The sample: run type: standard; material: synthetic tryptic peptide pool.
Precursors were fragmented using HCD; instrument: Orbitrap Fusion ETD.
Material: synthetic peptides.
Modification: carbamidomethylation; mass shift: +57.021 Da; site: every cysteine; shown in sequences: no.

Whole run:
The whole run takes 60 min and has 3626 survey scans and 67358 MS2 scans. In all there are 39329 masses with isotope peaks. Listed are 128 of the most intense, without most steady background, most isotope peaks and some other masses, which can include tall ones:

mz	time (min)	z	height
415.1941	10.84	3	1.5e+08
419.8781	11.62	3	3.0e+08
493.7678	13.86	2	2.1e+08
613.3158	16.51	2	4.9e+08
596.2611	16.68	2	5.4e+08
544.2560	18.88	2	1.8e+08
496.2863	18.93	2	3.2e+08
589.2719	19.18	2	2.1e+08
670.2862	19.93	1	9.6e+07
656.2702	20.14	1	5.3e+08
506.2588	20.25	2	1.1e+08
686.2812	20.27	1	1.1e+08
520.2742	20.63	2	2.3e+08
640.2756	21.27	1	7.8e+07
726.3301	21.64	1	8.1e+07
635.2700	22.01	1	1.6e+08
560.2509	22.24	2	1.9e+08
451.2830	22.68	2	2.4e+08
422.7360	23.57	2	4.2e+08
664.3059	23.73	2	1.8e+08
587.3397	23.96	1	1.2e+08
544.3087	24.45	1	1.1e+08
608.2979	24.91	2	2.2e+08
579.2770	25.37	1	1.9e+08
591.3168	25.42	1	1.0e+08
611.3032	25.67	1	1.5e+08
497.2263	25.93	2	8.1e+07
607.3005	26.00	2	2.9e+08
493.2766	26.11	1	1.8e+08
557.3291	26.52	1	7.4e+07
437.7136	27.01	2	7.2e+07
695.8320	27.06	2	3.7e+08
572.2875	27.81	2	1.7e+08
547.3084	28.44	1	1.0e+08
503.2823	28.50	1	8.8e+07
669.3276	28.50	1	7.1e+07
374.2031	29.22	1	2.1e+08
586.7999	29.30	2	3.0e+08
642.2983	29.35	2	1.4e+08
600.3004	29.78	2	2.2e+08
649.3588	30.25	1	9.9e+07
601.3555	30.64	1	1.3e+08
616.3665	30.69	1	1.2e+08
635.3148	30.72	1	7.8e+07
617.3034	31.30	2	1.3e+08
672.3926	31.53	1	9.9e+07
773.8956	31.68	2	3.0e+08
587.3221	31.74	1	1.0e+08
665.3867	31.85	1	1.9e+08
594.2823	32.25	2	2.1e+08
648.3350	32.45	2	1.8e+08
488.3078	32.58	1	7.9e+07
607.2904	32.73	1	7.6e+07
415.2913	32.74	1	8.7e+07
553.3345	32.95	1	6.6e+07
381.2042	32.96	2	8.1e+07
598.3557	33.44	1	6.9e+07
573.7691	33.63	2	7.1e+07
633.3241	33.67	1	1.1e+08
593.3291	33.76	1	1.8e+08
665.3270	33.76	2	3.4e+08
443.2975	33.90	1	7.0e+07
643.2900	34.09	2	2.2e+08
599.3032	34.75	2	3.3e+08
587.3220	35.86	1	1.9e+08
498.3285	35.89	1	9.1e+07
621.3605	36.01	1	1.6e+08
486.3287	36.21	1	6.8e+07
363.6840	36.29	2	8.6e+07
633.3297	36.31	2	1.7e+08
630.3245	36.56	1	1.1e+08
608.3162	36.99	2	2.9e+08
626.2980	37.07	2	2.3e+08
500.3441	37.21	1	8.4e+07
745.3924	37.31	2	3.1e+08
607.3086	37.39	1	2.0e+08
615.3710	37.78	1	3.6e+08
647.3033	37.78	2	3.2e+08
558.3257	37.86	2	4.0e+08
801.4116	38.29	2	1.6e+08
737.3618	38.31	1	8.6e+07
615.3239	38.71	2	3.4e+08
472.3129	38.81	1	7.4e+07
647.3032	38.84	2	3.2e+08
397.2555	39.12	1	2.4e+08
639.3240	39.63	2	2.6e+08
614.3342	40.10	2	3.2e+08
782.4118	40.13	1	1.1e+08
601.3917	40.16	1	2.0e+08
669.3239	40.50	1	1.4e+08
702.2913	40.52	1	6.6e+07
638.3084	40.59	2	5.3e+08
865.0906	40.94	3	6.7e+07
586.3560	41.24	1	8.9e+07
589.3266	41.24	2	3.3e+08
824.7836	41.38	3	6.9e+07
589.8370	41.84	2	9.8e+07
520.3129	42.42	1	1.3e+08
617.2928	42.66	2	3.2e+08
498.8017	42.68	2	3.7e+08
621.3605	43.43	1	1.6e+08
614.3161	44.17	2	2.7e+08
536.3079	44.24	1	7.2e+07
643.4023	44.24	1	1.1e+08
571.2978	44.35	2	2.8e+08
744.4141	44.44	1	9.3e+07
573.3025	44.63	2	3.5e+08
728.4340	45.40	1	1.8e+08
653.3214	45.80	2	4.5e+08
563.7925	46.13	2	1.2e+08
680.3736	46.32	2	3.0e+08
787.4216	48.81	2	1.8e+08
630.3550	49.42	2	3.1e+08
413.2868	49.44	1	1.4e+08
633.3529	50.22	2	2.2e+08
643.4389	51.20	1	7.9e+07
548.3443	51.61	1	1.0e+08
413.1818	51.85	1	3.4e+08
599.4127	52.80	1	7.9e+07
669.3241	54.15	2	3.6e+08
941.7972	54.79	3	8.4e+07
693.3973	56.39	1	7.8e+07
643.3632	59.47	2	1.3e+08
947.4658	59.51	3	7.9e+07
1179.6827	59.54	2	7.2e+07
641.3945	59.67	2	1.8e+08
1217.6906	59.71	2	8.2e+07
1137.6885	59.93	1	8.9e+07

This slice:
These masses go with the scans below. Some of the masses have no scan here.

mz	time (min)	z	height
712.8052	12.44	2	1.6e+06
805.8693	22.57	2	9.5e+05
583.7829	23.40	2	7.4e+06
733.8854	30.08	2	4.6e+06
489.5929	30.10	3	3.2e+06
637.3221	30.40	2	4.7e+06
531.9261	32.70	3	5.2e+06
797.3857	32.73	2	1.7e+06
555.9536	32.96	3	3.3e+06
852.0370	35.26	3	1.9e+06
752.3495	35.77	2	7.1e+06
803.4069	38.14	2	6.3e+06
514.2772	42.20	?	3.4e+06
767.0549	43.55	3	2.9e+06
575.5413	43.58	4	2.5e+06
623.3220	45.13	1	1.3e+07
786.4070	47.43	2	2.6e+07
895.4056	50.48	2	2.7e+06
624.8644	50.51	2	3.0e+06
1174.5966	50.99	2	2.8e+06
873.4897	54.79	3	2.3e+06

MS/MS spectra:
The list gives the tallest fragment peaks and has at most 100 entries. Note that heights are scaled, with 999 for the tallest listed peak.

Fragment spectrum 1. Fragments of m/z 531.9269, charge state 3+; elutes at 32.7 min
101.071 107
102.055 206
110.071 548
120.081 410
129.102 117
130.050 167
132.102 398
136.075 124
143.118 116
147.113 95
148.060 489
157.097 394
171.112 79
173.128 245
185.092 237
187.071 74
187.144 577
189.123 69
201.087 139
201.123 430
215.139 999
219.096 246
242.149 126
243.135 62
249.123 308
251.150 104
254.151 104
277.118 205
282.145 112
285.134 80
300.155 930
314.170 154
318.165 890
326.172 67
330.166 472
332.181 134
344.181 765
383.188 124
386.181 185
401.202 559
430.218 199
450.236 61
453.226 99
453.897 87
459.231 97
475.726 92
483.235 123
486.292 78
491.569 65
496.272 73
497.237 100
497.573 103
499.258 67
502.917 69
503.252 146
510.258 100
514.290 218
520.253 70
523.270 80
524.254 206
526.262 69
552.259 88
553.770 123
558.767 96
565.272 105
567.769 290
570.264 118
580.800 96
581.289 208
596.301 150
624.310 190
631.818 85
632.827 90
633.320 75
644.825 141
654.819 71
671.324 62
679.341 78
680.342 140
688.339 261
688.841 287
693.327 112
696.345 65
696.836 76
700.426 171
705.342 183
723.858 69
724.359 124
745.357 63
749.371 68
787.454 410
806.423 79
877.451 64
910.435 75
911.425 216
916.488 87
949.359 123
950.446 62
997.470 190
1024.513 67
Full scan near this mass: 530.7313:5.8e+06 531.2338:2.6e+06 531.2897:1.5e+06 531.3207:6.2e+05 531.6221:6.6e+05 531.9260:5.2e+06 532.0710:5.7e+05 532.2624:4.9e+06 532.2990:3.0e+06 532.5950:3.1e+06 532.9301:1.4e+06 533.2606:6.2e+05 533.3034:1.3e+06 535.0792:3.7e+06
Fragment assignments: 148.060 y1, 219.096 y2, 911.425 y9, 1024.513 y10, 581.289 y11^2+, 654.819 y12^2+, 705.342 y13^2+, 502.917 y14^3+, 185.092 b2, 570.264 b5, 997.470 b10, 567.769 b11^2+, 624.310 b12^2+, 688.339 b13^2+, 723.858 b14^2+, 130.050 y1-H2O, 201.087 y2-H2O, 696.836 y13-NH3^2+, 745.357 y14-NH3^2+, 552.259 b5-H2O, 558.767 b11-H2O^2+, 679.341 b13-H2O^2+, 157.097 a2, 386.181 int. TFH, 483.235 int. PTFH, 499.258 int. TFHL, 101.071 immonium Q, 102.055 immonium E, 110.071 immonium H, 120.081 immonium F, 688.841 b13^2+ isotope
Likeliest peptide: SPTFHLGDAAHLQAE - 99%

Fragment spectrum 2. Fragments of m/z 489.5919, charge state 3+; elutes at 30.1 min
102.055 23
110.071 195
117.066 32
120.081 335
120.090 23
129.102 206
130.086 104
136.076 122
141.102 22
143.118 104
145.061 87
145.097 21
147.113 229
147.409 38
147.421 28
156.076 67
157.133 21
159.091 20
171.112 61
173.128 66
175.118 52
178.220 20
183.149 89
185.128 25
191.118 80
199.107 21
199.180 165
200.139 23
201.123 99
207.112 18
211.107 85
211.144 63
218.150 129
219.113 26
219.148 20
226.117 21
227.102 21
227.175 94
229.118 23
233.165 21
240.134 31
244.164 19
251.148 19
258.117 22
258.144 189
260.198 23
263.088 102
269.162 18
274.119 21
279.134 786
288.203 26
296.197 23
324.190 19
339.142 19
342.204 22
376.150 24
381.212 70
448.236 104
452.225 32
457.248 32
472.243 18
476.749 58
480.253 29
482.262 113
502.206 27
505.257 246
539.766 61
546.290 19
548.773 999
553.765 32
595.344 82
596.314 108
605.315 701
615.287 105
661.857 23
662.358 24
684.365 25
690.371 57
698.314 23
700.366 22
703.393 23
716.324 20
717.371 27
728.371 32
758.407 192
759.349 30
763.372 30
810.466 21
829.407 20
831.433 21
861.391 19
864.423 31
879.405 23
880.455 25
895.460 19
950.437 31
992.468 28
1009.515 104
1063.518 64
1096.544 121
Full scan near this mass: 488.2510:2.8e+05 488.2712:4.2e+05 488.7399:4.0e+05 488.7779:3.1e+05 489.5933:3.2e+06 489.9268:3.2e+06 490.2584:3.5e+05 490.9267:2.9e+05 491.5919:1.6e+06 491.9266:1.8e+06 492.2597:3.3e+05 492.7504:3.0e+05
Fragment assignments: 147.113 y1, 218.150 y2, 381.212 y3, 482.262 y4, 595.344 y5, 758.407 y6, 895.460 y7, 448.236 y7^2+, 476.749 y8^2+, 1009.515 y9, 505.257 y9^2+, 1096.544 y10, 548.773 y10^2+, 605.315 y11^2+, 661.857 y12^2+, 690.371 y13^2+, 145.061 b2, 258.144 b3, 129.102 y1-H2O, 130.086 y1-NH3, 200.139 y2-H2O, 201.123 y2-NH3, 539.766 y10-H2O^2+, 596.314 y11-H2O^2+, 240.134 b3-H2O, 117.066 a2, 143.118 int. GI-CO, 171.112 int. GI, 199.180 int. IL-CO, 227.175 int. IL, 339.142 int. SGGH, 110.071 immonium H, 136.076 immonium Y, 662.358 y12^2+ isotope
Likeliest peptide: SGILSGGHYITYAK - 99%

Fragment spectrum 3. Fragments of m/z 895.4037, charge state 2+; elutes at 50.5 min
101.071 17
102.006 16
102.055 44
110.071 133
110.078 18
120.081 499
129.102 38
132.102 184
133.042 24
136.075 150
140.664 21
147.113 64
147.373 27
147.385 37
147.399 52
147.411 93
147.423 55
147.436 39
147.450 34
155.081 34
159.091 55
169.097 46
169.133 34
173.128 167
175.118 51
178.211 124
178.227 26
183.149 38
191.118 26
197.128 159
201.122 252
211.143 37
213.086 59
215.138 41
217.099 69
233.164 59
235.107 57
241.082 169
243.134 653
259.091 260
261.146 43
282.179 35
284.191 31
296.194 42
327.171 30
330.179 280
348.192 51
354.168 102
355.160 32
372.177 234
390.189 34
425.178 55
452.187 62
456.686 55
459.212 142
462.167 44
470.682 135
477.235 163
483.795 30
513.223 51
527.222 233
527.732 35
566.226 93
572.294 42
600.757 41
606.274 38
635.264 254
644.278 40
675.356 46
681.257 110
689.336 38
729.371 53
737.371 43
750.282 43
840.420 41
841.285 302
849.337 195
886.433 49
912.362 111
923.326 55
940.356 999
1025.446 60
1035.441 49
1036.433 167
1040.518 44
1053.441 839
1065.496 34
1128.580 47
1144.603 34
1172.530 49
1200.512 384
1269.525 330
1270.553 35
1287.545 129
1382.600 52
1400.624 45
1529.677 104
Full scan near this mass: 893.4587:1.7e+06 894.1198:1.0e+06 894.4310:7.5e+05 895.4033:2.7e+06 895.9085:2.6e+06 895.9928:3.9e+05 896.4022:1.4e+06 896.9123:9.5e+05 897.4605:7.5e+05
Fragment assignments: 132.102 y1, 261.146 y2, 390.189 y3, 737.371 y6, 452.187 b4, 566.226 b5, 681.257 b6, 841.285 b7, 940.356 b8, 470.682 b8^2+, 1053.441 b9, 527.222 b9^2+, 1200.512 b10, 600.757 b10^2+, 1287.545 b11, 644.278 b11^2+, 1400.624 b12, 1529.677 b13, 243.134 y2-H2O, 372.177 y3-H2O, 572.294 y5-H2O, 923.326 b8-NH3, 462.167 b8-NH3^2+, 1035.441 b9-H2O, 1036.433 b9-NH3, 1269.525 b11-H2O, 635.264 b11-H2O^2+, 1382.600 b12-H2O, 912.362 a8, 1025.446 a9, 173.128 int. SL-CO, 201.122 int. SL, 217.099 int. FS-H2O, 235.107 int. FS, 241.082 int. EE-H2O, 259.091 int. EE, 330.179 int. IFS-H2O, 348.192 int. IFS, 459.212 int. SLEE, 477.235 int. FSLE, 102.055 immonium E, 110.071 immonium H, 120.081 immonium F, 133.042 immonium C(cam), 527.732 b9^2+ isotope
Likeliest peptide: NAEHNDCVIFSLEEL - 99%

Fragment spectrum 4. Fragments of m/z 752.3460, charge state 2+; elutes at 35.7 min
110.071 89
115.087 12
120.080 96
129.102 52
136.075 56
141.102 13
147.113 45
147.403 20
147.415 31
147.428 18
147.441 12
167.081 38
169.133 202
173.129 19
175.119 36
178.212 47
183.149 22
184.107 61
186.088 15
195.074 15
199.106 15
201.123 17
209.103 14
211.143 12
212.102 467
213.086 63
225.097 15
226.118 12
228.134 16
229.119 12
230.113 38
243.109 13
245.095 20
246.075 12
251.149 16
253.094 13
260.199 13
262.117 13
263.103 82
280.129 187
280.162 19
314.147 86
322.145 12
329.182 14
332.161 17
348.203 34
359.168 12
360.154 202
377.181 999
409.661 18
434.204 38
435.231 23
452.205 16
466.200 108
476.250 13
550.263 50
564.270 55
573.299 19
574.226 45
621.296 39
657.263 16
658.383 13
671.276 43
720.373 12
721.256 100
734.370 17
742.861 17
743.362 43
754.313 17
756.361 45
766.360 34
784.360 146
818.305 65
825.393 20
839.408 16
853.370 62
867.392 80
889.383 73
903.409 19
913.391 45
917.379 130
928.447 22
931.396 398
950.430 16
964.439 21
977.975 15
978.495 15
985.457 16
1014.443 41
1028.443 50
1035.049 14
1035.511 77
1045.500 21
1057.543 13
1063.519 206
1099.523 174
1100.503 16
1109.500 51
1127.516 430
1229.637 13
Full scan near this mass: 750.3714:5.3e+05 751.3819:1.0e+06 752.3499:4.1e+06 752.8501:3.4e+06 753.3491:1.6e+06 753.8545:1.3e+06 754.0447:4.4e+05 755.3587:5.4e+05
Fragment assignments: 280.129 y2, 377.181 y3, 476.250 y4, 573.299 y5, 211.143 b2, 348.203 b3, 435.231 b4, 564.270 b5, 621.296 b6, 784.360 b7, 931.396 b8, 466.200 b8^2+, 1028.443 b9, 1127.516 b10, 262.117 y2-H2O, 263.103 y2-NH3, 359.168 y3-H2O, 360.154 y3-NH3, 766.360 b7-H2O, 867.392 b8-CH4SO, 913.391 b8-H2O, 964.439 b9-CH4SO, 1063.519 b10-CH4SO, 1109.500 b10-H2O, 183.149 a2, 756.361 a7, 903.409 a8, 1099.523 a10, 184.107 int. PN-CO, 212.102 int. PN, 225.097 int. HS, 245.095 int. M[Oxidation]P, 322.145 int. PHS, 671.276 int. PHSEGY, 110.071 immonium H, 120.080 immonium F, 136.075 immonium Y
Likeliest peptide: LPHSEGYM[Oxidation]PVPNF - 90%

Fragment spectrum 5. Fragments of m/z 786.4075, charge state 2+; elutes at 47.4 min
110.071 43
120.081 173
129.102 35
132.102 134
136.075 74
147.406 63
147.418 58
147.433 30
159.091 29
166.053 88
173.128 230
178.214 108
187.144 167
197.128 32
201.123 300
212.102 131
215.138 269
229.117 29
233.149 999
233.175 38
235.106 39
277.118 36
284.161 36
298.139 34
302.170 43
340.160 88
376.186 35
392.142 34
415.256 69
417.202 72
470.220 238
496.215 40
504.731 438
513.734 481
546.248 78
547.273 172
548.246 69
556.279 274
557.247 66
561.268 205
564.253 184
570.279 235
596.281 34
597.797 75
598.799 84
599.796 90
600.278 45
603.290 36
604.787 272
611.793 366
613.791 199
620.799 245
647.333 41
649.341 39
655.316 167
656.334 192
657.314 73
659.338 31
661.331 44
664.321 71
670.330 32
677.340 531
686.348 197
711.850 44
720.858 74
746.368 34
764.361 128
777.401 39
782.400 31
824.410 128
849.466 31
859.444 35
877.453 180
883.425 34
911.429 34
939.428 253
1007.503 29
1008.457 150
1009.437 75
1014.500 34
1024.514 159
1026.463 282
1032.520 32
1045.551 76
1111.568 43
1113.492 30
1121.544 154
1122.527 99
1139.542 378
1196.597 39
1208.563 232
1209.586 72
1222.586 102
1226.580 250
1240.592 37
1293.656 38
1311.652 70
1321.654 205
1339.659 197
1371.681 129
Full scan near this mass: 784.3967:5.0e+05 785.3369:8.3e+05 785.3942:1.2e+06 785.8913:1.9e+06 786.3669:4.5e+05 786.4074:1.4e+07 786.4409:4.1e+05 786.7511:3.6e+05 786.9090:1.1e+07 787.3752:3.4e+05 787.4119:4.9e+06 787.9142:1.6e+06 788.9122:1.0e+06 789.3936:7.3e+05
Fragment assignments: 132.102 y1, 233.149 y2, 1032.520 y9, 1371.681 y12, 686.348 y12^2+, 201.123 b2, 764.361 b7, 877.453 b8, 1024.514 b9, 1139.542 b10, 570.279 b10^2+, 1226.580 b11, 613.791 b11^2+, 1339.659 b12, 670.330 b12^2+, 720.858 b13^2+, 215.138 y2-H2O, 415.256 y4-H2O, 677.340 y6-H2O, 746.368 b7-H2O, 859.444 b8-H2O, 1007.503 b9-NH3, 1121.544 b10-H2O, 1122.527 b10-NH3, 561.268 b10-H2O^2+, 1208.563 b11-H2O, 604.787 b11-H2O^2+, 1321.654 b12-H2O, 661.331 b12-H2O^2+, 711.850 b13-H2O^2+, 173.128 a2, 849.466 a8, 1311.652 a12, 777.401 precursor-H2O^2+, 212.102 int. PN, 284.161 int. SLT-H2O, 302.170 int. SLT, 340.160 int. PNQ, 376.186 int. LFD, 417.202 int. DSLT, 564.253 int. PNQSH, 110.071 immonium H, 120.081 immonium F, 1209.586 b11-H2O isotope
Likeliest peptide: LSPNQSHLFDSLTL - 98%

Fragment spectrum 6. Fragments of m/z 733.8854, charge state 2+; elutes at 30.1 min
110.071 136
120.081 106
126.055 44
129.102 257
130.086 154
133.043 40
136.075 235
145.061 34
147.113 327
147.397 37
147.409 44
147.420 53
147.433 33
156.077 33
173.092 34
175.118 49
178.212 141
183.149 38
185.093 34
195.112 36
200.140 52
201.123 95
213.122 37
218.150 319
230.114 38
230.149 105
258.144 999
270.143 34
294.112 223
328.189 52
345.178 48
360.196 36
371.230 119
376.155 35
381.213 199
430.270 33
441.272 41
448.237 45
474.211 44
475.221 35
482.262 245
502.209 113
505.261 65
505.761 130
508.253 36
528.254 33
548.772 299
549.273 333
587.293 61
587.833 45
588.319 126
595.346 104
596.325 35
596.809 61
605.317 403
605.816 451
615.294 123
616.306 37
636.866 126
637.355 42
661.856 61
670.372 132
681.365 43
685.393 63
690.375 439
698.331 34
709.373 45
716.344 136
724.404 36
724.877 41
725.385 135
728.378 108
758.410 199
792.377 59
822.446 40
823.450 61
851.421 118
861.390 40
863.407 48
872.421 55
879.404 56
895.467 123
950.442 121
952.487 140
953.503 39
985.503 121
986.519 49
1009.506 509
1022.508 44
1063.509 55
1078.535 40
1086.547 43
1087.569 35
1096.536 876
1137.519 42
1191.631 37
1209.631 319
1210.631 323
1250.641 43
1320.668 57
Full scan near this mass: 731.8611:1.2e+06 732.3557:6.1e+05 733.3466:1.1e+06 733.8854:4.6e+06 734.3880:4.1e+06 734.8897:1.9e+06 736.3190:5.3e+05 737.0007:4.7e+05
Same neutral mass as scan 2, in a different charge state and at about the same time. Shared peaks include that scan's y7^2+, y9, y9^2+, y10, y10^2+, y11^2+, y12^2+ and y13^2+.
Fragment assignments: 147.113 y1, 218.150 y2, 381.213 y3, 482.262 y4, 595.346 y5, 758.410 y6, 895.467 y7, 448.237 y7^2+, 952.487 y8, 1009.506 y9, 505.261 y9^2+, 1096.536 y10, 548.772 y10^2+, 1209.631 y11, 605.317 y11^2+, 661.856 y12^2+, 690.375 y13^2+, 145.061 b2, 258.144 b3, 371.230 b4, 709.373 b8, 872.421 b9, 985.503 b10, 1086.547 b11, 1320.668 b13, 129.102 y1-H2O, 130.086 y1-NH3, 200.140 y2-H2O, 201.123 y2-NH3, 1078.535 y10-H2O, 1191.631 y11-H2O, 596.325 y11-H2O^2+, 596.809 y11-NH3^2+, 681.365 y13-H2O^2+, 616.306 b12-H2O^2+, 230.149 a3, 724.877 precursor-H2O^2+, 725.385 precursor-NH3^2+, 110.071 immonium H, 136.075 immonium Y, 549.273 y10^2+ isotope, 605.816 y11^2+ isotope, 953.503 y8 isotope, 986.519 b10 isotope, 1087.569 b11 isotope, 1210.631 y11 isotope
Likeliest peptide: SGILSGGHYITYAK - 99%

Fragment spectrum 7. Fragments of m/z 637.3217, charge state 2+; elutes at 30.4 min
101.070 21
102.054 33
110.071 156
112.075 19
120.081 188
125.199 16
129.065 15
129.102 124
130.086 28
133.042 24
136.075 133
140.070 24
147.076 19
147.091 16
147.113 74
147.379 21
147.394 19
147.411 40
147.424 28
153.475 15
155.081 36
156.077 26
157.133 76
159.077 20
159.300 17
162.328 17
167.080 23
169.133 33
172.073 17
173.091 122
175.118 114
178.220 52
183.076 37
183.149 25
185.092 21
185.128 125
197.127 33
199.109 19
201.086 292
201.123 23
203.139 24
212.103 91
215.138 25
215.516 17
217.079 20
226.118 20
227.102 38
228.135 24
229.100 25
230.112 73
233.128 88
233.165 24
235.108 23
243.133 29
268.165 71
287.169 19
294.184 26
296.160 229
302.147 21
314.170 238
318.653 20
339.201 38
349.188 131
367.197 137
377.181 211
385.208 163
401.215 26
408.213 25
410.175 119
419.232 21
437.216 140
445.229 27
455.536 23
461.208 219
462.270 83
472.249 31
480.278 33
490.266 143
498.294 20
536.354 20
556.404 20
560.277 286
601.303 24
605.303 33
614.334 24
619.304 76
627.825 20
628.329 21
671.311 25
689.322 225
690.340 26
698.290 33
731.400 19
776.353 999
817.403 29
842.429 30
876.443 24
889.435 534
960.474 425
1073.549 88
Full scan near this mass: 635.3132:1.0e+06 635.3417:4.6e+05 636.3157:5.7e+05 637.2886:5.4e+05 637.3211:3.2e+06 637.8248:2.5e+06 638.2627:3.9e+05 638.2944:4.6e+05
Fragment assignments: 175.118 y1, 461.208 y4, 560.277 y5, 689.322 y6, 776.353 y7, 889.435 y8, 960.474 y9, 1073.549 y10, 201.086 b2, 314.170 b3, 385.208 b4, 498.294 b5, 671.311 y6-H2O, 183.076 b2-H2O, 296.160 b3-H2O, 367.197 b4-H2O, 480.278 b5-H2O, 102.054 a1, 173.091 a2, 157.133 int. AL-CO, 172.073 int. GN, 185.128 int. AL, 201.123 int. LS, 217.079 int. SE
Likeliest peptide: EALALSEVGNDR - 99%

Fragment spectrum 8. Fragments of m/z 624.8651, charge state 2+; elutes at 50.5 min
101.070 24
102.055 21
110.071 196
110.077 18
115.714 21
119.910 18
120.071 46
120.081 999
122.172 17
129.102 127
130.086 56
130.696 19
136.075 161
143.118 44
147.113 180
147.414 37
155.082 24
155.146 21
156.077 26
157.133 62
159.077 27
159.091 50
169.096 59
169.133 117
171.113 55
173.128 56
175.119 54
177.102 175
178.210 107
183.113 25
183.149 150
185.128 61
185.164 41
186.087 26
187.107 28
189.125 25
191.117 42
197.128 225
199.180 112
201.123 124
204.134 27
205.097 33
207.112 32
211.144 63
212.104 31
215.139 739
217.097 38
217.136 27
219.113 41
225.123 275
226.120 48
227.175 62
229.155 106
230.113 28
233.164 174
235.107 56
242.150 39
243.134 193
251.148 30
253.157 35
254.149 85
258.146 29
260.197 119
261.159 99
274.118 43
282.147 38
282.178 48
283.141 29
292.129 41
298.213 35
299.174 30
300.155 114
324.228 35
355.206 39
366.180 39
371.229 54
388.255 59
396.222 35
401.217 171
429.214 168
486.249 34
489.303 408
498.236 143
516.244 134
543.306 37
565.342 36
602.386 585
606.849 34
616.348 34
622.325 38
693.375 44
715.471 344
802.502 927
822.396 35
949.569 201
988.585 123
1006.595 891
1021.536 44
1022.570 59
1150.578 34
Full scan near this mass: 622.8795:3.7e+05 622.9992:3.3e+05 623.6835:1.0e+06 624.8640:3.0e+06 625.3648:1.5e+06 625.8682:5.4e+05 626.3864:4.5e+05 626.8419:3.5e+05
Fragment assignments: 147.113 y1, 260.197 y2, 388.255 y3, 489.303 y4, 602.386 y5, 715.471 y6, 802.502 y7, 949.569 y8, 1006.595 y9, 243.134 b2, 300.155 b3, 129.102 y1-H2O, 130.086 y1-NH3, 371.229 y3-NH3, 988.585 y9-H2O, 225.123 b2-H2O, 282.147 b3-H2O, 429.214 b4-H2O, 516.244 b5-H2O, 102.055 a1, 215.139 a2, 616.348 precursor-NH3^2+, 143.118 int. LG-CO, 171.113 int. LG, 173.128 int. SI-CO, 177.102 int. GF-CO, 183.113 int. SI-H2O, 199.180 int. IL-CO, 201.123 int. SI, 205.097 int. GF, 207.112 int. FS-CO, 212.104 int. TQ-H2O, 217.097 int. FS-H2O, 227.175 int. IL, 230.113 int. TQ, 235.107 int. FS, 242.150 int. QL, 274.118 int. GFS-H2O, 292.129 int. GFS, 101.070 immonium Q, 120.081 immonium F
Likeliest peptide: ELGFSILTQLK - 99%

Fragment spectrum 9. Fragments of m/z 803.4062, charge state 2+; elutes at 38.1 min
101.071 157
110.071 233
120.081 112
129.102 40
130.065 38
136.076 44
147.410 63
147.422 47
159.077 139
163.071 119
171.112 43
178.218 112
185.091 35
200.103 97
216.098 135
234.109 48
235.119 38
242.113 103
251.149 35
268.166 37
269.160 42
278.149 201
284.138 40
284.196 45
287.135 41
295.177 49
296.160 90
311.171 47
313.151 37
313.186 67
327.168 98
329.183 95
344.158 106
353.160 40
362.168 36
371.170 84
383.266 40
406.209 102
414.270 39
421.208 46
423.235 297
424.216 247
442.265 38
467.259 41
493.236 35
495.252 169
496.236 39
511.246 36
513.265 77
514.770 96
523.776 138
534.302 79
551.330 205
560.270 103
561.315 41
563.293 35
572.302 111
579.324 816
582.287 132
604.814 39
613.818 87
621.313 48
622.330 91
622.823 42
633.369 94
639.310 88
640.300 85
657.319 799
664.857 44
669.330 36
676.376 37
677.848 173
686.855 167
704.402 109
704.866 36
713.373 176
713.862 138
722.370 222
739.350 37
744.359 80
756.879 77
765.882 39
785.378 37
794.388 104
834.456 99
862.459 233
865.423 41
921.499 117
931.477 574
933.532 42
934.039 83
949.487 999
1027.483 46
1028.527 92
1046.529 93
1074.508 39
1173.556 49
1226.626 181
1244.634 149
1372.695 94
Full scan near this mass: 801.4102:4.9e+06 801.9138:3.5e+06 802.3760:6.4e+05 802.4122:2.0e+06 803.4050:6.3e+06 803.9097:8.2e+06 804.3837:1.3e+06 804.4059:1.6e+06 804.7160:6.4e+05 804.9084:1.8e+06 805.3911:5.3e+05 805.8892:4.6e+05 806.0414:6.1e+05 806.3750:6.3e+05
Fragment assignments: 163.071 y2, 234.109 y3, 362.168 y4, 560.270 y6, 657.319 y7, 744.359 y8, 1027.483 y10, 639.310 y12^2+, 216.098 b3, 329.183 b4, 442.265 b5, 579.324 b6, 676.376 b7, 862.459 b8, 949.487 b9, 1046.529 b10, 523.776 b10^2+, 572.302 b11^2+, 1244.634 b12, 622.823 b12^2+, 1372.695 b13, 686.855 b13^2+, 722.370 b14^2+, 765.882 b15^2+, 344.158 y4-H2O, 640.300 y7-NH3, 311.171 b4-H2O, 561.315 b6-H2O, 931.477 b9-H2O, 1028.527 b10-H2O, 514.770 b10-H2O^2+, 563.293 b11-H2O^2+, 1226.626 b12-H2O, 613.818 b12-H2O^2+, 677.848 b13-H2O^2+, 713.373 b14-H2O^2+, 713.862 b14-NH3^2+, 756.879 b15-H2O^2+, 101.071 a2, 414.270 a5, 551.330 a6, 834.456 a8, 921.499 a9, 794.388 precursor-H2O^2+, 159.077 int. AS, 185.091 int. SP, 200.103 int. QA, 235.119 int. HP, 251.149 int. LH, 278.149 int. PPT-H2O, 284.138 int. PW, 287.135 int. QAS, 296.160 int. PPT, 327.168 int. PTQ, 353.160 int. PWS-H2O, 371.170 int. PWS, 424.216 int. PPTQ, 495.252 int. PPTQA, 582.287 int. PPTQAS, 110.071 immonium H
Likeliest peptide: GASLLHPWSPPTQASG - 99%

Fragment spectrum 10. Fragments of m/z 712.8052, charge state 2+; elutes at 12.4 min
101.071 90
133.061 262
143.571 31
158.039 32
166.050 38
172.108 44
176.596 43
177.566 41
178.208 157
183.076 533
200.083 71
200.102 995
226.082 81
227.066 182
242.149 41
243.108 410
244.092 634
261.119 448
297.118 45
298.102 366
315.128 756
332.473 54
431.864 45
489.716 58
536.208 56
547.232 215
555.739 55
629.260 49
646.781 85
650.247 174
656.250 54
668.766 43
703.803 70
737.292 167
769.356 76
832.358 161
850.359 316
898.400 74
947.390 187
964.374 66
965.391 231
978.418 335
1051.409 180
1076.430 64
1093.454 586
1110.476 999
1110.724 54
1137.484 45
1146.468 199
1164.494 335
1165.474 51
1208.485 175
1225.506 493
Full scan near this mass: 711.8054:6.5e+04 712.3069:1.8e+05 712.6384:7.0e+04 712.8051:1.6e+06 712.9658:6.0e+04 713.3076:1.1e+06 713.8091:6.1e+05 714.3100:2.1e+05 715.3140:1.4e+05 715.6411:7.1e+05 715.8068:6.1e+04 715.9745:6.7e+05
Fragment assignments: 133.061 y1, 261.119 y2, 769.356 y7, 898.400 y8, 1110.476 y10, 555.739 y10^2+, 1225.506 y11, 200.102 b2, 315.128 b3, 656.250 b6, 964.374 b9, 1051.409 b10, 1164.494 b11, 646.781 b12^2+, 243.108 y2-H2O, 244.092 y2-NH3, 1093.454 y10-NH3, 547.232 y10-NH3^2+, 1208.485 y11-NH3, 668.766 y12-NH3^2+, 183.076 b2-NH3, 297.118 b3-H2O, 298.102 b3-NH3, 1146.468 b11-H2O, 172.108 a2, 703.803 precursor-H2O^2+, 242.149 int. IQ, 536.208 int. PDEGH, 650.247 int. PDEGHN, 101.071 immonium Q
Likeliest peptide: AQDPDEGHNSIQN - 99%

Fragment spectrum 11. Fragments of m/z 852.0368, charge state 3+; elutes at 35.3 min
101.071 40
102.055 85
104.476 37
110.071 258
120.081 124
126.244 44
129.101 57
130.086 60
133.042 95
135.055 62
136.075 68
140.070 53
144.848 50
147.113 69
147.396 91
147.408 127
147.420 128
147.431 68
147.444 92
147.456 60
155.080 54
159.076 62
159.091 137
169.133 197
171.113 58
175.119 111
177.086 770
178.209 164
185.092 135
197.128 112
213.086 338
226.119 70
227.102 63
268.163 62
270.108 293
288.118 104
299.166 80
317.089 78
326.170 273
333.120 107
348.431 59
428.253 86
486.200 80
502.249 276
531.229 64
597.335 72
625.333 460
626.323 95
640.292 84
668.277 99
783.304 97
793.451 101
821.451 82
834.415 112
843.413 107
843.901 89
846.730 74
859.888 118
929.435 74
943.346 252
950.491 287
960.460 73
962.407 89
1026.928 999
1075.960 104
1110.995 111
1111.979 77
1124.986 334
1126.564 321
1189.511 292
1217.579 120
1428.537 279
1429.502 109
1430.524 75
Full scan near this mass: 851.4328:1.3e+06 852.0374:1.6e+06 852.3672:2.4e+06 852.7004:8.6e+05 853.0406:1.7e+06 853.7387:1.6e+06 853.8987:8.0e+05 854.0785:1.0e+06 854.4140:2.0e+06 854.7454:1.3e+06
Fragment assignments: 177.086 y2, 502.249 y5, 1126.564 y10, 531.229 b5, 668.277 b6, 783.304 b7, 943.346 b8, 1428.537 b12, 962.407 b16^2+, 1026.928 b17^2+, 1124.986 b19^2+, 1189.511 b20^2+, 159.076 y2-H2O, 288.118 y3-H2O, 317.089 b3-H2O, 640.292 a6, 169.133 int. PV-CO, 185.092 int. PS, 197.128 int. PV, 213.086 int. DP, 227.102 int. PE, 326.170 int. EPV, 486.200 int. PSWD, 625.333 int. PERLE, 102.055 immonium E, 110.071 immonium H, 133.042 immonium C(cam), 159.091 immonium W
Likeliest peptide: SSCPVHDCPSWDPERLEPVETG - 90%

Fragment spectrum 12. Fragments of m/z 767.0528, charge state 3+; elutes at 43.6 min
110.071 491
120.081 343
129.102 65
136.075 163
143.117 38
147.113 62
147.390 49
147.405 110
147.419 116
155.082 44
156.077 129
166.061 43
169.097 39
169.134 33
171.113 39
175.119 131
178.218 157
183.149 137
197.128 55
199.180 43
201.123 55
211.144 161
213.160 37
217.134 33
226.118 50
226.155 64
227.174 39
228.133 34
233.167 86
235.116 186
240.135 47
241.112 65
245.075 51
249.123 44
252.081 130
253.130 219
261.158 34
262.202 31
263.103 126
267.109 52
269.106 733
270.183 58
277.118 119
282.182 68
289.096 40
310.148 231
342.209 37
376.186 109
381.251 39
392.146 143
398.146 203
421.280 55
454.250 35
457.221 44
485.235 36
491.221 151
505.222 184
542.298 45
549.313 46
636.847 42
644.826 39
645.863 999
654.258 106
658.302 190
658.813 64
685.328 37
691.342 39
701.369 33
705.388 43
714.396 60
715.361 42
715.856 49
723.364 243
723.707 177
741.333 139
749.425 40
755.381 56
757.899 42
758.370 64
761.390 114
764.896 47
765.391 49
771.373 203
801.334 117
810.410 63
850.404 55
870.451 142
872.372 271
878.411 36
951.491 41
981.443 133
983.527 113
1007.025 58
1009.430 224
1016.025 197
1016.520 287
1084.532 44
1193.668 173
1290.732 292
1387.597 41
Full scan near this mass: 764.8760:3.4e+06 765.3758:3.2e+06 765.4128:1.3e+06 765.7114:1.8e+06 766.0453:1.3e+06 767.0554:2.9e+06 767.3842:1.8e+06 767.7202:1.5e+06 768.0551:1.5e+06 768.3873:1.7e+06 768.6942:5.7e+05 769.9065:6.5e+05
Fragment assignments: 156.077 y1, 253.130 y2, 310.148 y3, 457.221 y4, 658.302 y6, 771.373 y7, 870.451 y8, 983.527 y9, 1193.668 y11, 1290.732 y12, 645.863 y12^2+, 714.396 y13^2+, 951.491 y17^2+, 1016.025 y18^2+, 1084.532 y19^2+, 723.364 y19^3+, 269.106 b2, 398.146 b3, 654.258 b5, 801.334 b6, 872.372 b7, 1009.430 b8, 505.222 b8^2+, 658.813 b11^2+, 715.361 b12^2+, 764.896 b13^2+, 235.116 y2-H2O, 636.847 y12-H2O^2+, 705.388 y13-H2O^2+, 1007.025 y18-H2O^2+, 241.112 a2, 981.443 a8, 761.390 precursor-NH3^3+, 155.082 int. GP, 183.149 int. PL-CO, 199.180 int. LL-CO, 211.144 int. PL, 213.160 int. LV, 227.174 int. LL, 228.133 int. LN, 267.109 int. HE, 421.280 int. PPLL, 110.071 immonium H, 120.081 immonium F, 715.856 b12^2+ isotope, 723.707 y19^3+ isotope, 765.391 b13^2+ isotope, 1016.520 y18^2+ isotope
Likeliest peptide: MHEQQFAHPPLLVLNSFGPH - 99%

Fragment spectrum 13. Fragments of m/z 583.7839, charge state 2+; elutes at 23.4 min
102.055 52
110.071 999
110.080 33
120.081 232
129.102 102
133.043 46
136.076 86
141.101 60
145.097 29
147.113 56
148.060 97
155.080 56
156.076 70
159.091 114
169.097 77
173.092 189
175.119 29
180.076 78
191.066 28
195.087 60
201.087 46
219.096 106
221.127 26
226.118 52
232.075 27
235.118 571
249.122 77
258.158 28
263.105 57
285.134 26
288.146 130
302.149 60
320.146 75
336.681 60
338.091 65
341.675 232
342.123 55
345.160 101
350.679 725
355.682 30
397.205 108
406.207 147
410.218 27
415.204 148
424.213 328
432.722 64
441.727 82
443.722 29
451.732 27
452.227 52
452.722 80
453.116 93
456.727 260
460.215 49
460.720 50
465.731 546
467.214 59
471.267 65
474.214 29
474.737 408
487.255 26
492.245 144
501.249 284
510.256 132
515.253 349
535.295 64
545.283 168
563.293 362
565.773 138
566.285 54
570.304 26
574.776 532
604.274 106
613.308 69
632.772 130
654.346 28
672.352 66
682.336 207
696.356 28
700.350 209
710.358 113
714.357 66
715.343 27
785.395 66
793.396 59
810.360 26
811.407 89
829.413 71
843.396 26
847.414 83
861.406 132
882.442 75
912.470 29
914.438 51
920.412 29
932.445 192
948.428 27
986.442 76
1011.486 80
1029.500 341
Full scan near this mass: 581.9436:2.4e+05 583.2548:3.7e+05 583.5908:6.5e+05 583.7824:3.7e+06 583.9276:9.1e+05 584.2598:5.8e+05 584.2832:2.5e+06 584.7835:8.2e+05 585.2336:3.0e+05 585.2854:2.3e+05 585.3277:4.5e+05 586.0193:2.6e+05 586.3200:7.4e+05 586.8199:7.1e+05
Fragment assignments: 148.060 y1, 219.096 y2, 320.146 y3, 467.214 y4, 604.274 y5, 861.406 y8, 932.445 y9, 1029.500 y10, 515.253 y10^2+, 235.118 b2, 563.293 b6, 700.350 b7, 350.679 b7^2+, 847.414 b8, 424.213 b8^2+, 474.737 b9^2+, 510.256 b10^2+, 201.087 y2-H2O, 843.396 y8-H2O, 914.438 y9-H2O, 1011.486 y10-H2O, 288.146 b3-H2O, 545.283 b6-H2O, 682.336 b7-H2O, 341.675 b7-H2O^2+, 829.413 b8-H2O, 415.204 b8-H2O^2+, 465.731 b9-H2O^2+, 501.249 b10-H2O^2+, 535.295 a6, 672.352 a7, 574.776 precursor-H2O^2+, 141.101 int. PA-CO, 145.097 int. TA-CO, 155.080 int. TA-H2O, 169.097 int. PA, 173.092 int. TA, 221.127 int. FT-CO, 226.118 int. PAG, 249.122 int. FT, 285.134 int. HF, 102.055 immonium E, 110.071 immonium H, 120.081 immonium F
Likeliest peptide: HPAGSLHFTAE - 99%

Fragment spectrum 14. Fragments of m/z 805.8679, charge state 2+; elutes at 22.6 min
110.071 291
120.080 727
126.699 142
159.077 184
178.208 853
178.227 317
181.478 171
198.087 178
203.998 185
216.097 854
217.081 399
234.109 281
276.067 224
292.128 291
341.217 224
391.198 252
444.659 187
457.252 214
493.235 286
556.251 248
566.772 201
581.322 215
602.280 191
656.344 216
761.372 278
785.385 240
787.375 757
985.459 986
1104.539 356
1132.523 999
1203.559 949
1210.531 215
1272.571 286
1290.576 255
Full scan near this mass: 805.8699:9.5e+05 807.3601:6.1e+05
Fragment assignments: 234.109 y2, 656.344 b5, 785.385 b6, 985.459 b8, 493.235 b8^2+, 1132.523 b9, 566.772 b9^2+, 1203.559 b10, 602.280 b10^2+, 1290.576 b11, 216.097 y2-H2O, 217.081 y2-NH3, 1272.571 b11-H2O, 1104.539 a9, 159.077 int. AS, 120.080 immonium F
Likeliest peptide: LQREEEEAFASSQS - 99%

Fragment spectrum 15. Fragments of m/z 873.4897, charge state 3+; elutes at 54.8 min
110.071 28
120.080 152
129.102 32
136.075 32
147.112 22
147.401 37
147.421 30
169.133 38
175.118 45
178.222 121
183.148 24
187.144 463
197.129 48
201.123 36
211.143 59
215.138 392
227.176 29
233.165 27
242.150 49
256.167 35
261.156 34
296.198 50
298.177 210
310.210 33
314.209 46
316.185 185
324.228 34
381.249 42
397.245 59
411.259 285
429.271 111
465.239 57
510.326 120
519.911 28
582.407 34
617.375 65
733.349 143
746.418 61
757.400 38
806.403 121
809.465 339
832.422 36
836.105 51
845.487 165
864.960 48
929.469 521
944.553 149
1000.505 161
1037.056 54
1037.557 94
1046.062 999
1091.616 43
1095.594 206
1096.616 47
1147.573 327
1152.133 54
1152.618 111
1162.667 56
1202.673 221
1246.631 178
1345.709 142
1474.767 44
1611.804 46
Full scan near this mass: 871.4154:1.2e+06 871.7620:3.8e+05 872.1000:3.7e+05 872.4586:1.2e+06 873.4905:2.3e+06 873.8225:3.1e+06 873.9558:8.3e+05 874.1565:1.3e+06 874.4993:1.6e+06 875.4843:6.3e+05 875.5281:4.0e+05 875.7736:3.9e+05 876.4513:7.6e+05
Fragment assignments: 175.118 y1, 733.349 y6, 832.422 y7, 929.469 y8, 465.239 y8^2+, 1000.505 y9, 1147.573 y10, 1246.631 y11, 1345.709 y12, 1474.767 y13, 1611.804 y14, 806.403 y14^2+, 1046.062 y19^2+, 1095.594 y20^2+, 1152.133 y21^2+, 1202.673 y22^2+, 215.138 b2, 316.185 b3, 429.271 b4, 845.487 b16^2+, 1037.056 y19-H2O^2+, 1037.557 y19-NH3^2+, 197.129 b2-H2O, 298.177 b3-H2O, 411.259 b4-H2O, 510.326 b5-H2O, 187.144 a2, 183.148 int. PL-CO, 201.123 int. VT, 211.143 int. PL, 227.176 int. LL, 296.198 int. TLV-H2O, 310.210 int. LVP, 314.209 int. TLV, 324.228 int. PLL, 381.249 int. PLLG, 617.375 int. PLLGVH, 110.071 immonium H, 120.080 immonium F, 1152.618 y21^2+ isotope
Likeliest peptide: TLTLVPLLGVHEVVFAPVTEEQAR - 99%

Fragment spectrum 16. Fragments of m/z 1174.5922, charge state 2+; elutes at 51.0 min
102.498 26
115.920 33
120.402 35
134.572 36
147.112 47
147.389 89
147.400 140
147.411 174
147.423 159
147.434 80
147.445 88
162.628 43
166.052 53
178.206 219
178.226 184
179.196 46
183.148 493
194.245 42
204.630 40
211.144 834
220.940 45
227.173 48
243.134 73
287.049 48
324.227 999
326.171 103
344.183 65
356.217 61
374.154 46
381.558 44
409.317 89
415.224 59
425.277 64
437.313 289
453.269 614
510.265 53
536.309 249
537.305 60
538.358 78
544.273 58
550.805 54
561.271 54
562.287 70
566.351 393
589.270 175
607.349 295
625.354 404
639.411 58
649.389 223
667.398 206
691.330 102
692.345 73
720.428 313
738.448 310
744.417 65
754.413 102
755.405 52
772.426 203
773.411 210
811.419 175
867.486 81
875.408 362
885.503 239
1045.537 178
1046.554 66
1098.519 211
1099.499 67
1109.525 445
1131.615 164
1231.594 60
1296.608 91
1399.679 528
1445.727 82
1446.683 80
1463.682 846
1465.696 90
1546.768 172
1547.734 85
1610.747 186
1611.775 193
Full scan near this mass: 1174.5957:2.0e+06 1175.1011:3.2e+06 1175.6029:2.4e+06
Fragment assignments: 166.052 y1, 691.330 y6, 875.408 y8, 1109.525 y10, 1463.682 y14, 1610.747 y15, 211.144 b2, 324.227 b3, 437.313 b4, 566.351 b5, 667.398 b6, 885.503 b8, 811.419 y8-CH4SO, 1045.537 y10-CH4SO, 1231.594 y12-CH4SO, 1399.679 y14-CH4SO, 649.389 b6-H2O, 720.428 b7-H2O, 867.486 b8-H2O, 183.148 a2, 409.317 a4, 538.358 a5, 639.411 a6, 227.173 int. IL, 243.134 int. LE, 326.171 int. PLD, 344.183 int. LET, 356.217 int. ILE, 453.269 int. PILE, 589.270 int. PAGEPH, 625.354 int. PILETA, 692.345 y6 isotope, 1046.554 y10-CH4SO isotope, 1611.775 y15 isotope
Likeliest peptide: LPILETAFPAGEPHPSPLDSIM[Oxidation] - 98%

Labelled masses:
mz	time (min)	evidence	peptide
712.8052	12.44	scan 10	AQDPDEGHNSIQN
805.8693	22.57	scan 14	LQREEEEAFASSQS
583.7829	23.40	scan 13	HPAGSLHFTAE
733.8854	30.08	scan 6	SGILSGGHYITYAK
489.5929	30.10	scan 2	SGILSGGHYITYAK
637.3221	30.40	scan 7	EALALSEVGNDR
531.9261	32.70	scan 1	SPTFHLGDAAHLQAE
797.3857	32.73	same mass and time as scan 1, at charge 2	SPTFHLGDAAHLQAE
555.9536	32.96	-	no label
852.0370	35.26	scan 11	SSCPVHDCPSWDPERLEPVETG
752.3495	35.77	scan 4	LPHSEGYM[Oxidation]PVPNF
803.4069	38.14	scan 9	GASLLHPWSPPTQASG
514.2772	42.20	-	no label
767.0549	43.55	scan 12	MHEQQFAHPPLLVLNSFGPH
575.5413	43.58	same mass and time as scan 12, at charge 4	MHEQQFAHPPLLVLNSFGPH
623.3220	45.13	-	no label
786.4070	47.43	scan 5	LSPNQSHLFDSLTL
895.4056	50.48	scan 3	NAEHNDCVIFSLEEL
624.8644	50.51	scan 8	ELGFSILTQLK
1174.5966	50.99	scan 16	LPILETAFPAGEPHPSPLDSIM[Oxidation]
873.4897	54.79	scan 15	TLTLVPLLGVHEVVFAPVTEEQAR